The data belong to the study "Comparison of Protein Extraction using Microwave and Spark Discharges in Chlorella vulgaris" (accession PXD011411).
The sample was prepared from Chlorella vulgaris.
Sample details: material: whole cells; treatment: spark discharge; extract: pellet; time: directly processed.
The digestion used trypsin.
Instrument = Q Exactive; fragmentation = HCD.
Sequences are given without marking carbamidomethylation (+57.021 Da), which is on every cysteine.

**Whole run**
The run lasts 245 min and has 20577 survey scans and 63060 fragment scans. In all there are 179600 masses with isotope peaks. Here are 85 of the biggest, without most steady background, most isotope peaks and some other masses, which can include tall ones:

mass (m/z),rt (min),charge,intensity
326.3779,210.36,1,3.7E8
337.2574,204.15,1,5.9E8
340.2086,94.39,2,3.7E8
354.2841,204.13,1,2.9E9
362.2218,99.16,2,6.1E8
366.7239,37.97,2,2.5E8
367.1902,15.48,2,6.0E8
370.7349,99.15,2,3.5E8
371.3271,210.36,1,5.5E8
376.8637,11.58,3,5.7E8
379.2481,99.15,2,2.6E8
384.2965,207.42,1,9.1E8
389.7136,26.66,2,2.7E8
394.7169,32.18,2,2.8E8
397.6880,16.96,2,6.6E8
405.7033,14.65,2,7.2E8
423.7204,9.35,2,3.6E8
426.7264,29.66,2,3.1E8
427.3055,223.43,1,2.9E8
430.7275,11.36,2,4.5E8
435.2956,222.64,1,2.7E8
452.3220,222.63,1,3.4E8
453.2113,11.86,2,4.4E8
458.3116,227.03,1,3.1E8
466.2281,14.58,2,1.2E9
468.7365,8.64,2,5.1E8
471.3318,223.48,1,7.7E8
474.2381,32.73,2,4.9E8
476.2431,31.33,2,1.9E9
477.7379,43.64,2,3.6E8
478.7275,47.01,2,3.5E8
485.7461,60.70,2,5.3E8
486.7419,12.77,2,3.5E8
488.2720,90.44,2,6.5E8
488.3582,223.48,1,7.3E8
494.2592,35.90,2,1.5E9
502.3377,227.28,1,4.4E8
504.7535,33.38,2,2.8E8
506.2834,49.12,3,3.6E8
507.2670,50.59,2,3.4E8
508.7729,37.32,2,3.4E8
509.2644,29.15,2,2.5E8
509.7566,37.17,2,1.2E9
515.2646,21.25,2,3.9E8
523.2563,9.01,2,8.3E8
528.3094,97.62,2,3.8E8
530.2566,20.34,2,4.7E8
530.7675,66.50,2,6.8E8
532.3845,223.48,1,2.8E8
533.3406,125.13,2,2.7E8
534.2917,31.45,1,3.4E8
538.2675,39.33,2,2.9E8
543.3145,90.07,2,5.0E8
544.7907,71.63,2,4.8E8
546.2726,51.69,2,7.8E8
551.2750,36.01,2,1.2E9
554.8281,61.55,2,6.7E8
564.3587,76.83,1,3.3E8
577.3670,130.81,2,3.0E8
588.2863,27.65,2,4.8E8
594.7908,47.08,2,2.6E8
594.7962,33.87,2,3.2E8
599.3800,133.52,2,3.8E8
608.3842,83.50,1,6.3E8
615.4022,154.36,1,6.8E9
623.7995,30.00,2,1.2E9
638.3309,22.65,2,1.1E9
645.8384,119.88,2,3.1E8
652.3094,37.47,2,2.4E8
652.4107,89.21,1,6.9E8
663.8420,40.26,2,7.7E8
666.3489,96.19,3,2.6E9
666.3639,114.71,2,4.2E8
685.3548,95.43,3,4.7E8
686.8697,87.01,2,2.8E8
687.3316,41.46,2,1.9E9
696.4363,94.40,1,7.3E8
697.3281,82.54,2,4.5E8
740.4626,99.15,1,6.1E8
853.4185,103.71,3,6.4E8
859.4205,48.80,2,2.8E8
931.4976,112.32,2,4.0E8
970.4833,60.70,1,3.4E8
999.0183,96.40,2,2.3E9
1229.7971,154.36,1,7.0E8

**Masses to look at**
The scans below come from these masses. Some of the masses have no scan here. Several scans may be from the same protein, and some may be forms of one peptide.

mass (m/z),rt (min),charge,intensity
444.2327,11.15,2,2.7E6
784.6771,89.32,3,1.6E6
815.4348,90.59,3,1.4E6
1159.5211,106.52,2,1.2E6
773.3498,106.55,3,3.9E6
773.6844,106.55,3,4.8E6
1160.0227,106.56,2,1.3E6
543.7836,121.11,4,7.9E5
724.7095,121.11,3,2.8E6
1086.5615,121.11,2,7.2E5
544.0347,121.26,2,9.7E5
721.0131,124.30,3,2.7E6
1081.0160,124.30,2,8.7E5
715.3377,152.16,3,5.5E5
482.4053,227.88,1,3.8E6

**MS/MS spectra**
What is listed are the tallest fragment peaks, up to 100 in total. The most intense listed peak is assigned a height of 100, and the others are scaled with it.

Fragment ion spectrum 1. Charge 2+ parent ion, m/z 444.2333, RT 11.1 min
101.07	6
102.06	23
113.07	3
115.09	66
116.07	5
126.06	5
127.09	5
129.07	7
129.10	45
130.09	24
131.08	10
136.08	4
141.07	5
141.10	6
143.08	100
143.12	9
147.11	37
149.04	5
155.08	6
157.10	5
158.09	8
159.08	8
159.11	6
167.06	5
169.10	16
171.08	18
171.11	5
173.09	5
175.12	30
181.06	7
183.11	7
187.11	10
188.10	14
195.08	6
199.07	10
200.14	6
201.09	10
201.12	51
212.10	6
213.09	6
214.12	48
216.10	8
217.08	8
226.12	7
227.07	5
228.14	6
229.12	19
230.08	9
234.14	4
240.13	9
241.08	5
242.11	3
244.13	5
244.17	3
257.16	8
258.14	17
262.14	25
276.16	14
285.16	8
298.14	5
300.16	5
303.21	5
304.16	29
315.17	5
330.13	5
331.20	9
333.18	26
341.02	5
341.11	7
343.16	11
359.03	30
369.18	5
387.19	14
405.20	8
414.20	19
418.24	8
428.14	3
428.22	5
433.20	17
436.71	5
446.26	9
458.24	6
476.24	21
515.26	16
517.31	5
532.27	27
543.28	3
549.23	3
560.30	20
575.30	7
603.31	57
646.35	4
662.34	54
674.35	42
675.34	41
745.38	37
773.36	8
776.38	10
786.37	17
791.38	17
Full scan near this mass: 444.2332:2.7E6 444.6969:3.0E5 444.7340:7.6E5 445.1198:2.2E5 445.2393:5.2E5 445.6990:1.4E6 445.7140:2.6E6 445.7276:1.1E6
Marked peaks:
102.06 imm E
115.09 a_2
143.08 b_2
158.09 y_1-NH3
175.12 y_1
214.12 b_3
257.16 a_4
285.16 b_4
300.16 internal AVE
304.16 y_2
433.20 y_3
532.27 y_4
603.31 y_5
674.35 y_6
745.38 y_7
Putative IDs: {"AAAAAVEER": "confident"}
Protein: Plastid lipid-associated protein/fibrillin conserved domain-containing protein (D9Q98_000216, A0A9D4Z1C5)

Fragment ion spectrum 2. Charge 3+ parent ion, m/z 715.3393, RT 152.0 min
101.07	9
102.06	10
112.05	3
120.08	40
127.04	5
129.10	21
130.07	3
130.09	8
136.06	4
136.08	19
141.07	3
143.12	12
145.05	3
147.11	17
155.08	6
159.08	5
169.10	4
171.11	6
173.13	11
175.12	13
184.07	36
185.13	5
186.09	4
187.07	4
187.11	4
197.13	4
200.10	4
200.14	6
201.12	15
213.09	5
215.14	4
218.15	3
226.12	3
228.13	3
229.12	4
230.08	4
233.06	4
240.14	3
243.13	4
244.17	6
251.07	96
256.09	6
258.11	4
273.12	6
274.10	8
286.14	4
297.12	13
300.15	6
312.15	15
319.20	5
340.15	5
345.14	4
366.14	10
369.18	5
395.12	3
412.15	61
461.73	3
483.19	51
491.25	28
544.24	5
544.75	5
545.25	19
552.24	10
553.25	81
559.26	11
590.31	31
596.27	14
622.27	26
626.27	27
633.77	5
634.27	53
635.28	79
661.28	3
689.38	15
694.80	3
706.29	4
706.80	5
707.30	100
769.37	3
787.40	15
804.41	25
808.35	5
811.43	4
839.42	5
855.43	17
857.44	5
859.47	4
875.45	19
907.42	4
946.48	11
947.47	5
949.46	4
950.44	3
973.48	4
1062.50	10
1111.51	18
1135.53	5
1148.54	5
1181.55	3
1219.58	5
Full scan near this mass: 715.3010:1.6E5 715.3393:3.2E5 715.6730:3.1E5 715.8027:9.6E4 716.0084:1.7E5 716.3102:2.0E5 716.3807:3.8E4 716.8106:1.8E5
Marked peaks:
101.07 imm Q
102.06 imm E
129.10 y_1-H2O
130.09 y_1-NH3
147.11 y_1
155.08 a_2
200.14 y_2-H2O
201.12 y_2-NH3
218.15 y_2
256.09 internal ASD-H2O
258.11 internal DAA
274.10 internal ASD
286.14 internal ADV
297.12 b_3
300.15 internal DAL
319.20 y_3
345.14 internal ASDA
395.12 b_4-NH3
412.15 b_4
483.19 b_5
491.25 y_5
590.31 y_6
596.27 b_6
689.38 y_7
707.30 b_7-H2O
804.41 y_8
808.35 b_8-H2O
857.44 y_9-H2O
875.45 y_9
907.42 b_9-H2O
946.48 y_10
1148.54 y_12
1219.58 y_13
Putative IDs: {"(pyro)-QANDALETVASDAADVVGDTAK": "confident"}
Protein: Plastid lipid-associated protein/fibrillin conserved domain-containing protein (D9Q98_000216, A0A9D4Z1C5)

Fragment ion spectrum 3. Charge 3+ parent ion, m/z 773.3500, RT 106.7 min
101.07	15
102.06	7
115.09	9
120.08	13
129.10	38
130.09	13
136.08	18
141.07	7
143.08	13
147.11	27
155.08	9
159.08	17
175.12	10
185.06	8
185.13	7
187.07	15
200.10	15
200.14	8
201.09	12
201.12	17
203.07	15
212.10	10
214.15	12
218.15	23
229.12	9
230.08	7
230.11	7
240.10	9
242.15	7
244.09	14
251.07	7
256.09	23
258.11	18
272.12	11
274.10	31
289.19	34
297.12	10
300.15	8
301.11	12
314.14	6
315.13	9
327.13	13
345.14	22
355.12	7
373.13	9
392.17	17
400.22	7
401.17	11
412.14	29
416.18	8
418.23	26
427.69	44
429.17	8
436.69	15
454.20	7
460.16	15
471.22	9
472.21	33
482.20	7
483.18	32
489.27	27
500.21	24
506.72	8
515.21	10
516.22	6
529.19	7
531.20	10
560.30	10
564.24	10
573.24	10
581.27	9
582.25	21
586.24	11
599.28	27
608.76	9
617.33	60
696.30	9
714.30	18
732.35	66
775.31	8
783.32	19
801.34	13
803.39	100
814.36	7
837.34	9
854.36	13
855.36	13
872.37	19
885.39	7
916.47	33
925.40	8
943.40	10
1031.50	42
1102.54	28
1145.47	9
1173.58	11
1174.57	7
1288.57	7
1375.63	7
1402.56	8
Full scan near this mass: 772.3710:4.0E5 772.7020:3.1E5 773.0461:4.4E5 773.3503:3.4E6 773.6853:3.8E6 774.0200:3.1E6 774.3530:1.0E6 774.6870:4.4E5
Marked peaks:
101.07 a_1
102.06 imm E
115.09 internal AA-CO
129.10 y_1-H2O
130.09 y_1-NH3
141.07 internal SA-H2O
143.08 internal AA
147.11 y_1
159.08 internal SA
185.06 internal DS-H2O
185.13 internal LA
187.07 internal DA
200.10 b_2
200.14 y_2-H2O
201.09 internal AE
201.12 y_2-NH3
203.07 internal DS
212.10 internal SAA-H2O
218.15 y_2
229.12 internal DL
230.08 internal ND
230.11 internal SAA
244.09 internal ADG
256.09 internal DSA-H2O
258.11 internal DAA
272.12 internal AAE
274.10 internal DSA
289.19 y_3
297.12 b_3-NH3
300.15 internal ADL
301.11 internal AND
314.14 b_3
315.13 internal ADGA
345.14 internal DSAA
373.13 internal DAAD
400.22 y_4-H2O
412.14 b_4-NH3
418.23 y_4
429.17 b_4
482.20 b_5-H2O
483.18 b_5-NH3
489.27 y_5
500.21 b_5
560.30 y_6
581.27 b_6-H2O
582.25 b_6-NH3
599.28 b_6
617.33 y_7
696.30 b_7-H2O
714.30 b_7
732.35 y_8
783.32 b_8-H2O
801.34 b_8
803.39 y_9
854.36 b_9-H2O
872.37 b_9
916.47 y_10
925.40 b_10-H2O
943.40 b_10
1031.50 y_11
1102.54 y_12
1145.47 b_12
1173.58 y_13
1375.63 y_15
1402.56 b_15
Putative IDs: {"QANDAVDSAASDAADLADGAAEAAK": "confident"}
Protein: Plastid lipid-associated protein/fibrillin conserved domain-containing protein (D9Q98_000216, A0A9D4Z1C5)

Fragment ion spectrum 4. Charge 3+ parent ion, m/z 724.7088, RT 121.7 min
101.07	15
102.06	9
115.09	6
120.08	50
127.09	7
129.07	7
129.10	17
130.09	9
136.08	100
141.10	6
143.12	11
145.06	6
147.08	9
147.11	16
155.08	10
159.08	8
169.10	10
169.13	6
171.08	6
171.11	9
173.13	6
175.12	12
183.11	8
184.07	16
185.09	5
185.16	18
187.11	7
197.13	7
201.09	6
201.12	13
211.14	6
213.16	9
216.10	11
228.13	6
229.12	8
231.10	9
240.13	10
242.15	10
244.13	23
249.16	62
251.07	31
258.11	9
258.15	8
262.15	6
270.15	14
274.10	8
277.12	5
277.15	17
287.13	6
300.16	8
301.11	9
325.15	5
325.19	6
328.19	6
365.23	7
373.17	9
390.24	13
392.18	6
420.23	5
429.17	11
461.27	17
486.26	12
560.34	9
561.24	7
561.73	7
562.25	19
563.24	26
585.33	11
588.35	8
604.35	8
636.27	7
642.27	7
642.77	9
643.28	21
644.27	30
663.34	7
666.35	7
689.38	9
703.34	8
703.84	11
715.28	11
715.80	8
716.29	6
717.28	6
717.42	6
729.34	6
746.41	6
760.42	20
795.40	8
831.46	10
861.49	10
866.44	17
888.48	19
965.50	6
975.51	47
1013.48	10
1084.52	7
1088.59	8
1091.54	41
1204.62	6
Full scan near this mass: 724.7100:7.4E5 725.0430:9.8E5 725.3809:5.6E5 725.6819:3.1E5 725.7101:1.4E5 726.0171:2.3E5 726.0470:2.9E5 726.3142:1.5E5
Marked peaks:
102.06 imm E
129.10 y_1-H2O
130.09 y_1-NH3
147.11 y_1
185.16 a_2
187.11 y_4-NH3(2+)
213.16 b_2
216.10 internal SGA
228.13 internal AVG
240.13 internal SAV-H2O
244.13 internal GSV
258.15 internal SAV
274.10 internal DSA
287.13 internal SGAA
300.16 internal DAI
301.11 internal AND
328.19 b_3
373.17 internal DSAV
390.24 y_4
461.27 y_5
486.26 b_5
560.34 y_6
585.33 b_6
689.38 y_7
760.42 y_8
831.46 y_9
888.48 y_10
975.51 y_11
1013.48 b_11
1084.52 b_12
1088.59 y_12
Putative IDs: {"VLDSAVGAANDAISGAAEVAGSVK": "confident"}
Protein: Plastid lipid-associated protein/fibrillin conserved domain-containing protein (D9Q98_000216, A0A9D4Z1C5)

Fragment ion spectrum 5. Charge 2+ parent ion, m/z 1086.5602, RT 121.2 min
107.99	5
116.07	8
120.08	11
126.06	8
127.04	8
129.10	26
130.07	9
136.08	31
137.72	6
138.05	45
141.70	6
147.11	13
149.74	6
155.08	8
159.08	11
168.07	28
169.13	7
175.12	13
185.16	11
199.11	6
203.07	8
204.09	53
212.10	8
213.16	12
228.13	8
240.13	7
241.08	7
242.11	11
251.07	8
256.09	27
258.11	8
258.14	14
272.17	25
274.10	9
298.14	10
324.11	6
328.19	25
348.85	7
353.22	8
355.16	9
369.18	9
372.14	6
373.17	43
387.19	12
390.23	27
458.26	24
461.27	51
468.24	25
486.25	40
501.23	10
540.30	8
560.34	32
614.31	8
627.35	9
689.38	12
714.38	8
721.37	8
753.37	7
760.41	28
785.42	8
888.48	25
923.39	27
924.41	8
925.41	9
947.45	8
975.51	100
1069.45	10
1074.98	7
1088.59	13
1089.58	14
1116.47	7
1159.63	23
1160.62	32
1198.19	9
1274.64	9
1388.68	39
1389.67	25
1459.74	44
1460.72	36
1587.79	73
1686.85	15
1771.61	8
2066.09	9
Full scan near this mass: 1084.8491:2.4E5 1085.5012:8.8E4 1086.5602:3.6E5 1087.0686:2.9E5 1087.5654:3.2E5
The same neutral mass as scan 4, at another charge. Recurring here: that scan's y_4, y_5, y_6, y_7, y_8, y_10, y_11 and y_12.
Marked peaks:
129.10 y_1-H2O
147.11 y_1
159.08 internal SA
185.16 a_2
203.07 internal DS
213.16 b_2
228.13 internal AVG
240.13 internal SAV-H2O
256.09 internal DSA-H2O
258.14 internal SAV
274.10 internal DSA
328.19 b_3
373.17 internal DSAV
390.23 y_4
458.26 a_5
461.27 y_5
468.24 b_5-H2O
486.25 b_5
560.34 y_6
689.38 y_7
721.37 y_16-H2O(2+)
760.41 y_8
888.48 y_10
975.51 y_11
1088.59 y_12
1159.63 y_13
1160.62 y_13 isotope
1274.64 y_14
1388.68 y_15
1459.74 y_16
1587.79 y_18
1686.85 y_19
Putative IDs: {"VLDSAVGAANDAISGAAEVAGSVK": "confident"}
Protein: Plastid lipid-associated protein/fibrillin conserved domain-containing protein (D9Q98_000216, A0A9D4Z1C5)

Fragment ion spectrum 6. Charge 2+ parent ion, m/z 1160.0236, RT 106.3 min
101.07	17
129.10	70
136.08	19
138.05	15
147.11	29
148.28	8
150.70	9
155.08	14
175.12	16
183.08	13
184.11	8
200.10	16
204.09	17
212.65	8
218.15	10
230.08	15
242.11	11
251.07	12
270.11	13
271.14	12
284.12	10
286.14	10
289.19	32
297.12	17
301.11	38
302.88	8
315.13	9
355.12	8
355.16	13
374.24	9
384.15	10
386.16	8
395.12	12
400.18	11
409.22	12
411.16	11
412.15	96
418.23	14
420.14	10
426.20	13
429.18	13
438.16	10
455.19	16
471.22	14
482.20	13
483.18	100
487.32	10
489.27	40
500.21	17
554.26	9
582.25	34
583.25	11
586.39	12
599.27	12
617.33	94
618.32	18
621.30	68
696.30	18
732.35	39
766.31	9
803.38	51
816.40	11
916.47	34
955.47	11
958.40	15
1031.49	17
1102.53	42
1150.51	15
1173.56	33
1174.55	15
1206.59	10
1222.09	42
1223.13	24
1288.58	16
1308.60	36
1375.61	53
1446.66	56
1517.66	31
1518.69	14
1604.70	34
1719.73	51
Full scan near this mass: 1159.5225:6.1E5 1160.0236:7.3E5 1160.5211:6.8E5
Marked peaks:
101.07 a_1
129.10 y_1-H2O
147.11 y_1
183.08 b_2-NH3
200.10 b_2
218.15 y_2
230.08 internal ND
286.14 internal DAV
289.19 y_3
297.12 b_3-NH3
301.11 internal AND
315.13 internal ADGA
400.18 internal NDAV
411.16 b_4-H2O
412.15 b_4-NH3
418.23 y_4
429.18 b_4
482.20 b_5-H2O
483.18 b_5-NH3
489.27 y_5
500.21 b_5
582.25 b_6-NH3
599.27 b_6
617.33 y_7
696.30 b_7-H2O
732.35 y_8
803.38 y_9
916.47 y_10
1031.49 y_11
1102.53 y_12
1150.51 precursor-H2O(2+)
1173.56 y_13
1288.58 y_14
1375.61 y_15
1446.66 y_16
1604.70 y_18
1719.73 y_19
Putative IDs: {"QANDAVDSAASDAADLADGAAEAAK with an M+1 precursor": "confident"}
Protein: Plastid lipid-associated protein/fibrillin conserved domain-containing protein (D9Q98_000216, A0A9D4Z1C5)

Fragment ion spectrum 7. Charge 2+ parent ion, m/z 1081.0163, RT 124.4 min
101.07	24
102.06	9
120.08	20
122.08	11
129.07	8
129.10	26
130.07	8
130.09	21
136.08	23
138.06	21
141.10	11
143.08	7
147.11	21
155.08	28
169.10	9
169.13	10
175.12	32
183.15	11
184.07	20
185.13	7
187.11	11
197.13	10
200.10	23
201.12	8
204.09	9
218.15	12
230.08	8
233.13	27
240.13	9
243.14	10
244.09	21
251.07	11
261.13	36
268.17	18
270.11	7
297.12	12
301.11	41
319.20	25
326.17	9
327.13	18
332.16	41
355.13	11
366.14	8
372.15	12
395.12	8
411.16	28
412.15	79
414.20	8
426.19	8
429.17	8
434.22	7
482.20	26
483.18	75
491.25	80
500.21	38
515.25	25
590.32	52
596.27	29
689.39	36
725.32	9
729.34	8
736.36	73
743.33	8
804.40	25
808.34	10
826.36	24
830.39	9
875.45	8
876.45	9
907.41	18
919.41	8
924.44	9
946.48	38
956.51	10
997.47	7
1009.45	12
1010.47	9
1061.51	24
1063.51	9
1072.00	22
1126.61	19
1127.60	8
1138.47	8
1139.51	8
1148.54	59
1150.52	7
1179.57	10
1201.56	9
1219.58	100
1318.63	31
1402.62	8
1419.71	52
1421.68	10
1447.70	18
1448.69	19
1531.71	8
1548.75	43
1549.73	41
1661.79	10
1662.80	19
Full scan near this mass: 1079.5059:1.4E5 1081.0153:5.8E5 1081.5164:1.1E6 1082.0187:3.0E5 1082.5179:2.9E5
Against scan 2, this peptide measures about 17.02 Da heavier. Shared peaks include scan 2's y_5, y_6, y_7, y_8, y_9, y_10, y_12 and y_13. Moved by the same mass: that scan's b_4 to 429.17, b_5 to 500.21.
Marked peaks:
101.07 a_1
102.06 imm E
129.10 y_1-H2O
130.09 y_1-NH3
143.08 internal AA
147.11 y_1
185.13 internal AL
200.10 b_2
201.12 y_2-NH3
218.15 y_2
230.08 internal ND
243.14 internal LE
297.12 b_3-NH3
301.11 internal AND
319.20 y_3
372.15 internal ANDA
411.16 b_4-H2O
412.15 b_4-NH3
414.20 internal NDAL
429.17 b_4
434.22 y_4
482.20 b_5-H2O
483.18 b_5-NH3
491.25 y_5
500.21 b_5
590.32 y_6
596.27 b_6-NH3
689.39 y_7
725.32 b_7-NH3
804.40 y_8
826.36 b_8-NH3
875.45 y_9
924.44 y_19(2+)
946.48 y_10
1061.51 y_11
1072.00 precursor-H2O(2+)
1148.54 y_12
1201.56 y_13-H2O
1219.58 y_13
1318.63 y_14
1419.71 y_15
1531.71 y_16-NH3
1548.75 y_16
1661.79 y_17
1662.80 y_17 isotope
Putative IDs: {"QANDALETVASDAADVVGDTAK": "confident"}
Protein: Plastid lipid-associated protein/fibrillin conserved domain-containing protein (D9Q98_000216, A0A9D4Z1C5)

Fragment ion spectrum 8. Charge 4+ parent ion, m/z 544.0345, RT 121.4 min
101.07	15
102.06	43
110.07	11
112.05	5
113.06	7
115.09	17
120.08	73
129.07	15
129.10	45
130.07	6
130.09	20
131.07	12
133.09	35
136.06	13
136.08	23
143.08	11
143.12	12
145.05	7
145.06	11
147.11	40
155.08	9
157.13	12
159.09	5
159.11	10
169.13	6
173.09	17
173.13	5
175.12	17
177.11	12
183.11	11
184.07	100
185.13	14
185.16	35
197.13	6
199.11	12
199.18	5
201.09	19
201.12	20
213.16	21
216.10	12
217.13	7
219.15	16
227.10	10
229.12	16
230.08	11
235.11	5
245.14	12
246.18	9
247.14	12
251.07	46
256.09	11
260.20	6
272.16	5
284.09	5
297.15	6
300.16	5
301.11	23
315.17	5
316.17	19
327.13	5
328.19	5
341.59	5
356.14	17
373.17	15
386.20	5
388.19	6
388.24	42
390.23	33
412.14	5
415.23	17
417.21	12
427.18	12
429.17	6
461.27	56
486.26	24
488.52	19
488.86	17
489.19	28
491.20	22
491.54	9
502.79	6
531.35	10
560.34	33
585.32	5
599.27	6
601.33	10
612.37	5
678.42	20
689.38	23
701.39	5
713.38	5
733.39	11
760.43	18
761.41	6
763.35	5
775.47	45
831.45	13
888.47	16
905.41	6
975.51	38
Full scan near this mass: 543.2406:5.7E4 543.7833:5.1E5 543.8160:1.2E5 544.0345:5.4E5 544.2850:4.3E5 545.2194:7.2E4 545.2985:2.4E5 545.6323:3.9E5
Marked peaks:
102.06 imm E
129.10 y_1-H2O
130.09 y_1-NH3
147.11 y_1
185.16 a_2
213.16 b_2
216.10 internal SGA
246.18 y_2
272.16 y_6-NH3(2+)
300.16 internal DAI
301.11 internal AND
315.17 internal SAVG
328.19 b_3
373.17 internal DSAV
390.23 y_4
461.27 y_5
486.26 b_5
560.34 y_6
585.32 b_6
689.38 y_7
713.38 b_8
760.43 y_8
831.45 y_9
888.47 y_10
975.51 y_11
Putative IDs: {"VLDSAVGAANDAISGAAEVAGSVK with an M+1 precursor": "confident"}
Protein: Plastid lipid-associated protein/fibrillin conserved domain-containing protein (D9Q98_000216, A0A9D4Z1C5)

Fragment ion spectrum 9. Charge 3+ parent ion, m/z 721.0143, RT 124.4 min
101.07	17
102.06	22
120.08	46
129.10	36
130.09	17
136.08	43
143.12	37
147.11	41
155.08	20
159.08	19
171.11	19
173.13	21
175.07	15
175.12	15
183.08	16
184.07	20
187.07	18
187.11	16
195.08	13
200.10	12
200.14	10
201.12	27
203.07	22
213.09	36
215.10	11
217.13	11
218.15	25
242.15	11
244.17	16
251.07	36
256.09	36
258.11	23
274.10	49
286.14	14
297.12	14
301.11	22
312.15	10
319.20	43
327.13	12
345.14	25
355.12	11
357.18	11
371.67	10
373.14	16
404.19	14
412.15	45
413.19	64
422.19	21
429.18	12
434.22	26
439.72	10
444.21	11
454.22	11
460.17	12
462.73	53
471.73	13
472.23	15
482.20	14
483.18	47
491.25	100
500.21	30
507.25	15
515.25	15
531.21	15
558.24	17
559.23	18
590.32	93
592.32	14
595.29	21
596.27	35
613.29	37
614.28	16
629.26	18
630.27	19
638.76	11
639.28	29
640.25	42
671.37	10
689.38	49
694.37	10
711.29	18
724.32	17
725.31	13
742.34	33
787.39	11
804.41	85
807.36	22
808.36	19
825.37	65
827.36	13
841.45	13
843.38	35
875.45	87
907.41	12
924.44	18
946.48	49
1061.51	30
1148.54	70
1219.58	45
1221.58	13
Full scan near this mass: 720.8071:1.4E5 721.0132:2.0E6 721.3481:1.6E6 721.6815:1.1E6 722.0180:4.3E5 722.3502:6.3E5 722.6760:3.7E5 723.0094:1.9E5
Same neutral mass as scan 7, in a different charge state and at about the same time. Shared peaks include scan 7's y_6, y_7, y_8, y_9, y_10, y_11, y_12 and y_13.
Marked peaks:
101.07 a_1
102.06 imm E
129.10 y_1-H2O
130.09 y_1-NH3
143.12 internal VA-CO
147.11 y_1
159.08 internal AS
171.11 internal VA
175.07 internal SD-CO
183.08 b_2-NH3
187.07 internal DA
187.11 internal DV-CO
200.10 b_2
200.14 y_2-H2O
201.12 y_2-NH3
203.07 internal SD
215.10 internal DV
218.15 y_2
256.09 internal ASD-H2O
258.11 internal DAA
274.10 internal ASD
286.14 internal ADV
297.12 b_3-NH3
301.11 internal AND
319.20 y_3
345.14 internal ASDA
357.18 internal AADV
373.14 internal DAAD
412.15 b_4-NH3
429.18 b_4
434.22 y_4
482.20 b_5-H2O
483.18 b_5-NH3
491.25 y_5
500.21 b_5
590.32 y_6
595.29 b_6-H2O
596.27 b_6-NH3
613.29 b_6
671.37 y_7-H2O
689.38 y_7
725.31 b_7-NH3
742.34 b_7
787.39 y_8-NH3
804.41 y_8
825.37 b_8-H2O
843.38 b_8
875.45 y_9
946.48 y_10
1061.51 y_11
1148.54 y_12
1219.58 y_13
Putative IDs: {"QANDALETVASDAADVVGDTAK": "confident"}
Protein: Plastid lipid-associated protein/fibrillin conserved domain-containing protein (D9Q98_000216, A0A9D4Z1C5)

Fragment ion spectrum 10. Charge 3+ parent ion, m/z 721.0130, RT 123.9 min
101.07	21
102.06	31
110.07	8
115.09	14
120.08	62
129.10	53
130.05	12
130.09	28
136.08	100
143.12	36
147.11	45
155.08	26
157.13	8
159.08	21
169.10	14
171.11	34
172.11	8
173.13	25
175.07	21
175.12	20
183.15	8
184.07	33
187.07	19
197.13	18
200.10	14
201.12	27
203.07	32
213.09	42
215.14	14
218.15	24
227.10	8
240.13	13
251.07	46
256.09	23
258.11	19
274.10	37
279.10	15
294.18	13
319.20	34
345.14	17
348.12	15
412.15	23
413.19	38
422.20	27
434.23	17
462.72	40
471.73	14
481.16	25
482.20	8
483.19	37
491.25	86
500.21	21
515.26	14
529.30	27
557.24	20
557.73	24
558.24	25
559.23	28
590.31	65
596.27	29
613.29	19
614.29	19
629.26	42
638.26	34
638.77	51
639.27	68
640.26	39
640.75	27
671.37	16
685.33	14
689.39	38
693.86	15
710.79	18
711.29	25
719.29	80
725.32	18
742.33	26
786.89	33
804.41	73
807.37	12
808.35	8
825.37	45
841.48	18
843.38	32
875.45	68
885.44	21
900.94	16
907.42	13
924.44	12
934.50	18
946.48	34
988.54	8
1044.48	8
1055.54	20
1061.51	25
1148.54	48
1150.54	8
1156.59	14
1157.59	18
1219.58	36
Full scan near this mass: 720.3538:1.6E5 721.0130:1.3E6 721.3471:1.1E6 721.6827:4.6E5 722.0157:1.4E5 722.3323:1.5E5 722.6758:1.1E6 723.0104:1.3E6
Same neutral mass as scan 7, in a different charge state and at about the same time. Recurring here: that scan's y_7, y_8, y_9, y_10, y_11, y_12, y_13 and y_19(2+).
Marked peaks:
101.07 a_1
102.06 imm E
129.10 y_1-H2O
130.09 y_1-NH3
147.11 y_1
172.11 a_2
200.10 b_2
201.12 y_2-NH3
218.15 y_2
256.09 internal ASD-H2O
258.11 internal DAA
274.10 internal ASD
319.20 y_3
345.14 internal ASDA
412.15 b_4-NH3
434.23 y_4
482.20 b_5-H2O
483.19 b_5-NH3
491.25 y_5
500.21 b_5
590.31 y_6
596.27 b_6-NH3
613.29 b_6
671.37 y_7-H2O
689.39 y_7
725.32 b_7-NH3
742.33 b_7
804.41 y_8
825.37 b_8-H2O
843.38 b_8
875.45 y_9
924.44 y_19(2+)
946.48 y_10
1044.48 y_11-NH3
1061.51 y_11
1148.54 y_12
1219.58 y_13
Putative IDs: {"QANDALETVASDAADVVGDTAK": "confident"}
Protein: Plastid lipid-associated protein/fibrillin conserved domain-containing protein (D9Q98_000216, A0A9D4Z1C5)

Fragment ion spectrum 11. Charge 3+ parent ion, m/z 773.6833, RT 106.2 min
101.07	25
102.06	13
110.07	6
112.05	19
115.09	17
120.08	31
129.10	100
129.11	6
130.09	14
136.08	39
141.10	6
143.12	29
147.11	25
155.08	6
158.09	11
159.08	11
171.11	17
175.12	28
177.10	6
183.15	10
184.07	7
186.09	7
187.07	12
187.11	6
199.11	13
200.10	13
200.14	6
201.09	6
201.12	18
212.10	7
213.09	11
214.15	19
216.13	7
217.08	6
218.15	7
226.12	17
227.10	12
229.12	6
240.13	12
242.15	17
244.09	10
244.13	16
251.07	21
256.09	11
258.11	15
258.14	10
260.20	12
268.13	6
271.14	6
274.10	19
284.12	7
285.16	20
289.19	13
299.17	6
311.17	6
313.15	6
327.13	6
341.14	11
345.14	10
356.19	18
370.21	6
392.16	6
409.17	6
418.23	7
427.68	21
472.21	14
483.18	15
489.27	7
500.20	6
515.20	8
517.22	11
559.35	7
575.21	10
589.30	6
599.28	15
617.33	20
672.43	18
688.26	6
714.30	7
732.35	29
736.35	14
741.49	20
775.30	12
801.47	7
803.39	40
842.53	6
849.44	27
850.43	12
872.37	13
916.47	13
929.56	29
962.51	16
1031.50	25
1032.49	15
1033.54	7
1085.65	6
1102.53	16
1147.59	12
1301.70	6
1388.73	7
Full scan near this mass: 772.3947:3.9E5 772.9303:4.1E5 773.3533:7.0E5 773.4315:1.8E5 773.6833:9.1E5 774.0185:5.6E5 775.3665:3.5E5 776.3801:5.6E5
Marked peaks:
101.07 a_1
102.06 imm E
129.10 y_1-H2O
130.09 y_1-NH3
147.11 y_1
200.10 b_2
200.14 y_2-H2O
201.12 y_2-NH3
218.15 y_2
244.09 internal ADG
256.09 internal DSA-H2O
258.11 internal DAA
274.10 internal DSA
289.19 y_3
345.14 internal DSAA
418.23 y_4
483.18 b_5-NH3
489.27 y_5
500.20 b_5
599.28 b_6
617.33 y_7
714.30 b_7
732.35 y_8
803.39 y_9
872.37 b_9
916.47 y_10
1031.50 y_11
1102.53 y_12
Putative IDs: {"QANDAVDSAASDAADLADGAAEAAK with an M+1 precursor": "confident"}
Protein: Plastid lipid-associated protein/fibrillin conserved domain-containing protein (D9Q98_000216, A0A9D4Z1C5)

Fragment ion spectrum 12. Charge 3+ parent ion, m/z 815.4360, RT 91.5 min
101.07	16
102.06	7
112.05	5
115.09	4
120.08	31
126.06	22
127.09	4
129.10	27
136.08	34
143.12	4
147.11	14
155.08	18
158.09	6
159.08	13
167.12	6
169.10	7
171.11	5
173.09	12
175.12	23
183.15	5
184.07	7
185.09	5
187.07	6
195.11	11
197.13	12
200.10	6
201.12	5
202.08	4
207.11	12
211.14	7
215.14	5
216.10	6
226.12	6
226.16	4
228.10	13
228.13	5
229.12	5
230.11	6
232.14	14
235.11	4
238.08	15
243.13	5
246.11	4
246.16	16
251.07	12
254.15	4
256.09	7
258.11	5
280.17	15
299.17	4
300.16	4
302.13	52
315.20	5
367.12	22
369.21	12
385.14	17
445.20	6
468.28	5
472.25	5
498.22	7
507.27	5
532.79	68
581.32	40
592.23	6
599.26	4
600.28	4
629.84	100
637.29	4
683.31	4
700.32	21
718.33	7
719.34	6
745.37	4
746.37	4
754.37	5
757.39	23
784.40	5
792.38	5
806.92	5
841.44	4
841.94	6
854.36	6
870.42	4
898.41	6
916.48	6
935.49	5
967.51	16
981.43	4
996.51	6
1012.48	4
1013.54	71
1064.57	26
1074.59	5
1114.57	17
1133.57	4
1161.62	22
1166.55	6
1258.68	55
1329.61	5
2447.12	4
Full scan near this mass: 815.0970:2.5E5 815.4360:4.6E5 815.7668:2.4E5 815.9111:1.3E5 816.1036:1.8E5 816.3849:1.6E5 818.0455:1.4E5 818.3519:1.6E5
Marked peaks:
101.07 imm Q
102.06 imm E
158.09 y_1-NH3
175.12 y_1
228.10 b_3-H2O
230.11 internal SAA
246.11 b_3
246.16 y_2
369.21 internal PVTA
445.20 b_5
468.28 internal PVTAV
472.25 y_4
532.79 y_10(2+)
581.32 y_11(2+)
629.84 y_12(2+)
700.32 b_8-H2O
718.33 b_8
757.39 y_7
967.51 y_9
1064.57 y_10
1161.62 y_11
1258.68 y_12
Putative IDs: {"SSAAQSSVPVTAVPPPPIPSTPEAR with an M+1 precursor": "fairly confident"}
Protein: Plastid lipid-associated protein/fibrillin conserved domain-containing protein (D9Q98_000216, A0A9D4Z1C5)

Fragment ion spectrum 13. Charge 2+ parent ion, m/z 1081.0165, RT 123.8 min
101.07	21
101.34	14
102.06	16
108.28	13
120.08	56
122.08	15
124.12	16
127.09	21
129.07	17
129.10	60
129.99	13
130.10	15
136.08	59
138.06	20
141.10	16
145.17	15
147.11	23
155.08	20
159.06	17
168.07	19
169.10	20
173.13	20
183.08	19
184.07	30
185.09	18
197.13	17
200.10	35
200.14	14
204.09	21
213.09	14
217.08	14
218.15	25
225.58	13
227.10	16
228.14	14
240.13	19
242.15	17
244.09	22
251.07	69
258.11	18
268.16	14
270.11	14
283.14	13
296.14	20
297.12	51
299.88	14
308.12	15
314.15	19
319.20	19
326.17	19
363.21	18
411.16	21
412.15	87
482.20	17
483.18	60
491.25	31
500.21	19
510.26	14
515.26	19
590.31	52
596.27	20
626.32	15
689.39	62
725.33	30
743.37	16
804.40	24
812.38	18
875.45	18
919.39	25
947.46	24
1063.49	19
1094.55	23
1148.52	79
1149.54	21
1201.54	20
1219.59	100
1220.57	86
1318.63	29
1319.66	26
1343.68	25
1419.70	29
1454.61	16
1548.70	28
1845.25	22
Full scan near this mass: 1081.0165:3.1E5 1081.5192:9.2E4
Same precursor as scan 7. Shared peaks include scan 7's y_5, y_6, y_7, y_8, y_9, y_13, y_14 and y_15.
Marked peaks:
101.07 a_1
102.06 imm E
129.10 y_1-H2O
147.11 y_1
183.08 b_2-NH3
200.10 b_2
200.14 y_2-H2O
218.15 y_2
258.11 internal DAA
296.14 b_3-H2O
297.12 b_3-NH3
314.15 b_3
319.20 y_3
411.16 b_4-H2O
412.15 b_4-NH3
482.20 b_5-H2O
483.18 b_5-NH3
491.25 y_5
500.21 b_5
590.31 y_6
596.27 b_6-NH3
689.39 y_7
804.40 y_8
875.45 y_9
1219.59 y_13
1318.63 y_14
1419.70 y_15
1454.61 b_15-H2O
Putative IDs: {"QANDALETVASDAADVVGDTAK": "confident"}
Protein: Plastid lipid-associated protein/fibrillin conserved domain-containing protein (D9Q98_000216, A0A9D4Z1C5)

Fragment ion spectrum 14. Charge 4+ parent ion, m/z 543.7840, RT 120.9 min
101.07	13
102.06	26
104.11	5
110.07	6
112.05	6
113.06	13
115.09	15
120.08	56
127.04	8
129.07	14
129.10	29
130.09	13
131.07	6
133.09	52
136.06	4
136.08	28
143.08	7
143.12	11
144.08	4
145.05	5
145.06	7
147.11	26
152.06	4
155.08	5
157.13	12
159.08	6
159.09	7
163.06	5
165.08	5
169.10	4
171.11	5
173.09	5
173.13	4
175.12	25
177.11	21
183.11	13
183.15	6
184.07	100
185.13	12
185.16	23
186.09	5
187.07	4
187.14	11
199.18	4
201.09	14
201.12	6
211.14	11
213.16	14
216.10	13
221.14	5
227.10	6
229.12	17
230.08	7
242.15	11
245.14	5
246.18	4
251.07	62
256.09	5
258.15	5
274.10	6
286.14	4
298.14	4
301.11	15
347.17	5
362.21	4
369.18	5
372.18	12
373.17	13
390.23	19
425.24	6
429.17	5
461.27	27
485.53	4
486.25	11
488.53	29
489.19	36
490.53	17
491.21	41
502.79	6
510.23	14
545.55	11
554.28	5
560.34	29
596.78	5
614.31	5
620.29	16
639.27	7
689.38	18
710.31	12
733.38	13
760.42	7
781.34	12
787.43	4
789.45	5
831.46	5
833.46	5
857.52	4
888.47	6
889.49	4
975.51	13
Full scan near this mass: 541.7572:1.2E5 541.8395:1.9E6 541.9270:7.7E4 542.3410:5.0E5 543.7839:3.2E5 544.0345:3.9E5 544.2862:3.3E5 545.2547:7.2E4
The same neutral mass as scan 5, in a different charge state and at about the same time. Recurring here: that scan's y_1, y_4, y_5, y_6, y_7, y_8, y_10 and y_11.
Marked peaks:
102.06 imm E
129.10 y_1-H2O
130.09 y_1-NH3
147.11 y_1
185.16 a_2
213.16 b_2
246.18 y_2
390.23 y_4
461.27 y_5
486.25 b_5
560.34 y_6
689.38 y_7
760.42 y_8
831.46 y_9
888.47 y_10
975.51 y_11
Putative IDs: {"VLDSAVGAANDAISGAAEVAGSVK": "confident"}
Protein: Plastid lipid-associated protein/fibrillin conserved domain-containing protein (D9Q98_000216, A0A9D4Z1C5)

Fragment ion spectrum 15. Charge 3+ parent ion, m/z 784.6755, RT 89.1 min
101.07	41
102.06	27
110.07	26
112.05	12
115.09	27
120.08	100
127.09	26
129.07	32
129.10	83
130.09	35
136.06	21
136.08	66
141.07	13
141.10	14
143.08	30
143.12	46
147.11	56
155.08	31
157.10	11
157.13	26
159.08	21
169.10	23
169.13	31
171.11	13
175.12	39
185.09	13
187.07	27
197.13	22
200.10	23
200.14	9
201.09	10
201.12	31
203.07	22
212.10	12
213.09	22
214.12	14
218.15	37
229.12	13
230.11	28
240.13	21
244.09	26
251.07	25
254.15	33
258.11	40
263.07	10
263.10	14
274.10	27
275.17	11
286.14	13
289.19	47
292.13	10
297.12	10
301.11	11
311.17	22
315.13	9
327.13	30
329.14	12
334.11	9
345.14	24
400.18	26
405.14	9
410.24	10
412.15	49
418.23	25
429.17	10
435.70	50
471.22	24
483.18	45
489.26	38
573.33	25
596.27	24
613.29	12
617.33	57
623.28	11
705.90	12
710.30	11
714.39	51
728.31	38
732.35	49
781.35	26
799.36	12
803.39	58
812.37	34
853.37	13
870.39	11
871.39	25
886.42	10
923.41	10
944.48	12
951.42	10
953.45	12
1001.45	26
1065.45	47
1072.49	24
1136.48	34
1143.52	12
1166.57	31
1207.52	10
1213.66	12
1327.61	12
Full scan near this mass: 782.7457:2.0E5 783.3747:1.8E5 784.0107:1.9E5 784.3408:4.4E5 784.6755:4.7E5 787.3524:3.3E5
Marked peaks:
101.07 a_1
102.06 imm E
129.10 y_1-H2O
130.09 y_1-NH3
147.11 y_1
200.10 b_2
200.14 y_2-H2O
201.12 y_2-NH3
212.10 internal SAA-H2O
218.15 y_2
230.11 internal SAA
244.09 internal ADG
258.11 internal DAA
274.10 internal DSA
289.19 y_3
297.12 b_3-NH3
301.11 internal AND
315.13 internal ADGA
329.14 internal GAAE
345.14 internal DSAA
412.15 b_4-NH3
418.23 y_4
429.17 b_4
483.18 b_5-NH3
489.26 y_5
596.27 y_13(2+)
613.29 b_6
617.33 y_7
728.31 b_7
732.35 y_8
803.39 y_9
Putative IDs: {"QANDALDSAASDAADMADGAAEAAK with an M+2 precursor": "fairly confident", "QANDALDASASDAADMADGAAEAAK with an M+2 precursor": "doubtful"}
Protein: Plastid lipid-associated protein/fibrillin conserved domain-containing protein (D9Q98_000216, A0A9D4Z1C5)

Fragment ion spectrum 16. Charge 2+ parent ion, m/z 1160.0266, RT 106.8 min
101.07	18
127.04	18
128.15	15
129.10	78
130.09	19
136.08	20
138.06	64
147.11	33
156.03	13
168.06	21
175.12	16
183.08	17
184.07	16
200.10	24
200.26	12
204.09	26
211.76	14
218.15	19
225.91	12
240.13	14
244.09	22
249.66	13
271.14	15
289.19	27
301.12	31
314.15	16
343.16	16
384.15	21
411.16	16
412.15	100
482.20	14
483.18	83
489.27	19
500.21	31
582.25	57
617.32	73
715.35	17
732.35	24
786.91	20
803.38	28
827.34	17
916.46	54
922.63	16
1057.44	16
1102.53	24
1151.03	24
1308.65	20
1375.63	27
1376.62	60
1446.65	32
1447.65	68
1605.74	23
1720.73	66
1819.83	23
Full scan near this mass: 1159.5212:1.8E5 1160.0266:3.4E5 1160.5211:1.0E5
Marked peaks:
101.07 a_1
129.10 y_1-H2O
130.09 y_1-NH3
147.11 y_1
183.08 b_2-NH3
200.10 b_2
218.15 y_2
244.09 internal ADG
289.19 y_3
314.15 b_3
343.16 internal AAEA
411.16 b_4-H2O
412.15 b_4-NH3
482.20 b_5-H2O
483.18 b_5-NH3
489.27 y_5
500.21 b_5
582.25 b_6-NH3
617.32 y_7
732.35 y_8
803.38 y_9
916.46 y_10
1102.53 y_12
1375.63 y_15
1446.65 y_16
1447.65 y_16 isotope
Putative IDs: {"QANDAVDSAASDAADLADGAAEAAK with an M+1 precursor": "confident"}
Protein: Plastid lipid-associated protein/fibrillin conserved domain-containing protein (D9Q98_000216, A0A9D4Z1C5)

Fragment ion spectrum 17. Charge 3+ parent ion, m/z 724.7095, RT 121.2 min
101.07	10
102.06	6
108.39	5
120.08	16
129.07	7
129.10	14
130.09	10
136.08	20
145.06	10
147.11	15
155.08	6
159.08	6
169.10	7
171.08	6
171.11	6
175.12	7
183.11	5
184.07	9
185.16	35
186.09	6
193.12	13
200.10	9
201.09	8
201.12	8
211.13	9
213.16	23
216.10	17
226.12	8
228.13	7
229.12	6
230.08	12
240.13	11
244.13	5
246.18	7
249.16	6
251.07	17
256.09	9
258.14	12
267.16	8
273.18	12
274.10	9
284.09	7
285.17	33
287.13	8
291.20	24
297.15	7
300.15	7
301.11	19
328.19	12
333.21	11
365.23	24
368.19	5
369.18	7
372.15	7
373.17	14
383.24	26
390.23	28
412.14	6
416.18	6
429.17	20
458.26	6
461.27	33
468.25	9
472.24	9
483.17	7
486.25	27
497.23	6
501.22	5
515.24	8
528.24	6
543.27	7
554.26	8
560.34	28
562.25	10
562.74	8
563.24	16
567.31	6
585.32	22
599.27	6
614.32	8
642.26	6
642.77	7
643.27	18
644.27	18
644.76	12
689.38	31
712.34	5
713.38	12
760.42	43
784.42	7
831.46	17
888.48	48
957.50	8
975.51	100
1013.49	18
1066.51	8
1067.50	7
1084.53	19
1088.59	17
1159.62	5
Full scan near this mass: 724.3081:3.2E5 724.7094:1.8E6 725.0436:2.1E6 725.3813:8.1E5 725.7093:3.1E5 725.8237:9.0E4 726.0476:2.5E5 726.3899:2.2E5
Same neutral mass as scan 14, at another charge and at about the same time. The peaks in common include that scan's y_4, y_5, y_6, y_7, y_8, y_9, y_10 and y_11.
Marked peaks:
101.07 internal GA-CO
102.06 imm E
129.07 internal GA
129.10 y_1-H2O
130.09 y_1-NH3
145.06 internal SG
147.11 y_1
159.08 internal SA
171.11 internal AV
183.11 internal IS-H2O
185.16 a_2
186.09 internal AN
200.10 internal GAA
201.09 internal AE
201.12 internal IS
213.16 b_2
216.10 internal SGA
226.12 internal GSV-H2O
228.13 internal AVG
229.12 internal LD
230.08 internal ND
240.13 internal SAV-H2O
244.13 internal GSV
246.18 y_2
256.09 internal DSA-H2O
258.14 internal SAV
274.10 internal DSA
287.13 internal SGAA
301.11 internal AND
328.19 b_3
333.21 y_3
372.15 internal AAND
373.17 internal DSAV
390.23 y_4
458.26 a_5
461.27 y_5
468.25 b_5-H2O
486.25 b_5
560.34 y_6
567.31 b_6-H2O
585.32 b_6
689.38 y_7
713.38 b_8
760.42 y_8
784.42 b_9
831.46 y_9
888.48 y_10
957.50 y_11-H2O
975.51 y_11
1013.49 b_11
1066.51 b_12-H2O
1067.50 b_12-NH3
1084.53 b_12
1088.59 y_12
Putative IDs: {"VLDSAVGAANDAISGAAEVAGSVK": "confident"}
Protein: Plastid lipid-associated protein/fibrillin conserved domain-containing protein (D9Q98_000216, A0A9D4Z1C5)

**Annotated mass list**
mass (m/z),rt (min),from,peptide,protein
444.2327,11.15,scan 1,AAAAAVEER,Plastid lipid-associated protein/fibrillin conserved domain-containing protein (A0A9D4Z1C5)
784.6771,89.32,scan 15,QANDALDSAASDAADMADGAAEAAK with an M+2 precursor,Plastid lipid-associated protein/fibrillin conserved domain-containing protein (A0A9D4Z1C5)
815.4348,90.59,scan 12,SSAAQSSVPVTAVPPPPIPSTPEAR with an M+1 precursor,Plastid lipid-associated protein/fibrillin conserved domain-containing protein (A0A9D4Z1C5)
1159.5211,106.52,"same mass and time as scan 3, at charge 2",QANDAVDSAASDAADLADGAAEAAK,Plastid lipid-associated protein/fibrillin conserved domain-containing protein (A0A9D4Z1C5)
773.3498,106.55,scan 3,QANDAVDSAASDAADLADGAAEAAK,Plastid lipid-associated protein/fibrillin conserved domain-containing protein (A0A9D4Z1C5)
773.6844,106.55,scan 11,QANDAVDSAASDAADLADGAAEAAK with an M+1 precursor,Plastid lipid-associated protein/fibrillin conserved domain-containing protein (A0A9D4Z1C5)
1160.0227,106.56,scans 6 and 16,QANDAVDSAASDAADLADGAAEAAK with an M+1 precursor,Plastid lipid-associated protein/fibrillin conserved domain-containing protein (A0A9D4Z1C5)
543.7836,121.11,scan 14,VLDSAVGAANDAISGAAEVAGSVK,Plastid lipid-associated protein/fibrillin conserved domain-containing protein (A0A9D4Z1C5)
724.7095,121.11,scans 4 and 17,VLDSAVGAANDAISGAAEVAGSVK,Plastid lipid-associated protein/fibrillin conserved domain-containing protein (A0A9D4Z1C5)
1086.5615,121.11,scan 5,VLDSAVGAANDAISGAAEVAGSVK,Plastid lipid-associated protein/fibrillin conserved domain-containing protein (A0A9D4Z1C5)
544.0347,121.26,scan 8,VLDSAVGAANDAISGAAEVAGSVK with an M+1 precursor,Plastid lipid-associated protein/fibrillin conserved domain-containing protein (A0A9D4Z1C5)
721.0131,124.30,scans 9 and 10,QANDALETVASDAADVVGDTAK,Plastid lipid-associated protein/fibrillin conserved domain-containing protein (A0A9D4Z1C5)
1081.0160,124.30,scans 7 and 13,QANDALETVASDAADVVGDTAK,Plastid lipid-associated protein/fibrillin conserved domain-containing protein (A0A9D4Z1C5)
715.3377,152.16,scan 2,(pyro)-QANDALETVASDAADVVGDTAK,Plastid lipid-associated protein/fibrillin conserved domain-containing protein (A0A9D4Z1C5)
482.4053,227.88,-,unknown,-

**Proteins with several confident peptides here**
- Scans 1, 2, 3, 4, 5, 6, 7, 8, 9, 10, 11, 12, 13, 14, 15, 16 and 17: 6 peptides of Plastid lipid-associated protein/fibrillin conserved domain-containing protein (D9Q98_000216, A0A9D4Z1C5). These scans cover residues 162-186, 191-215, 220-241, 272-304 and 308-332 of its 738 residues.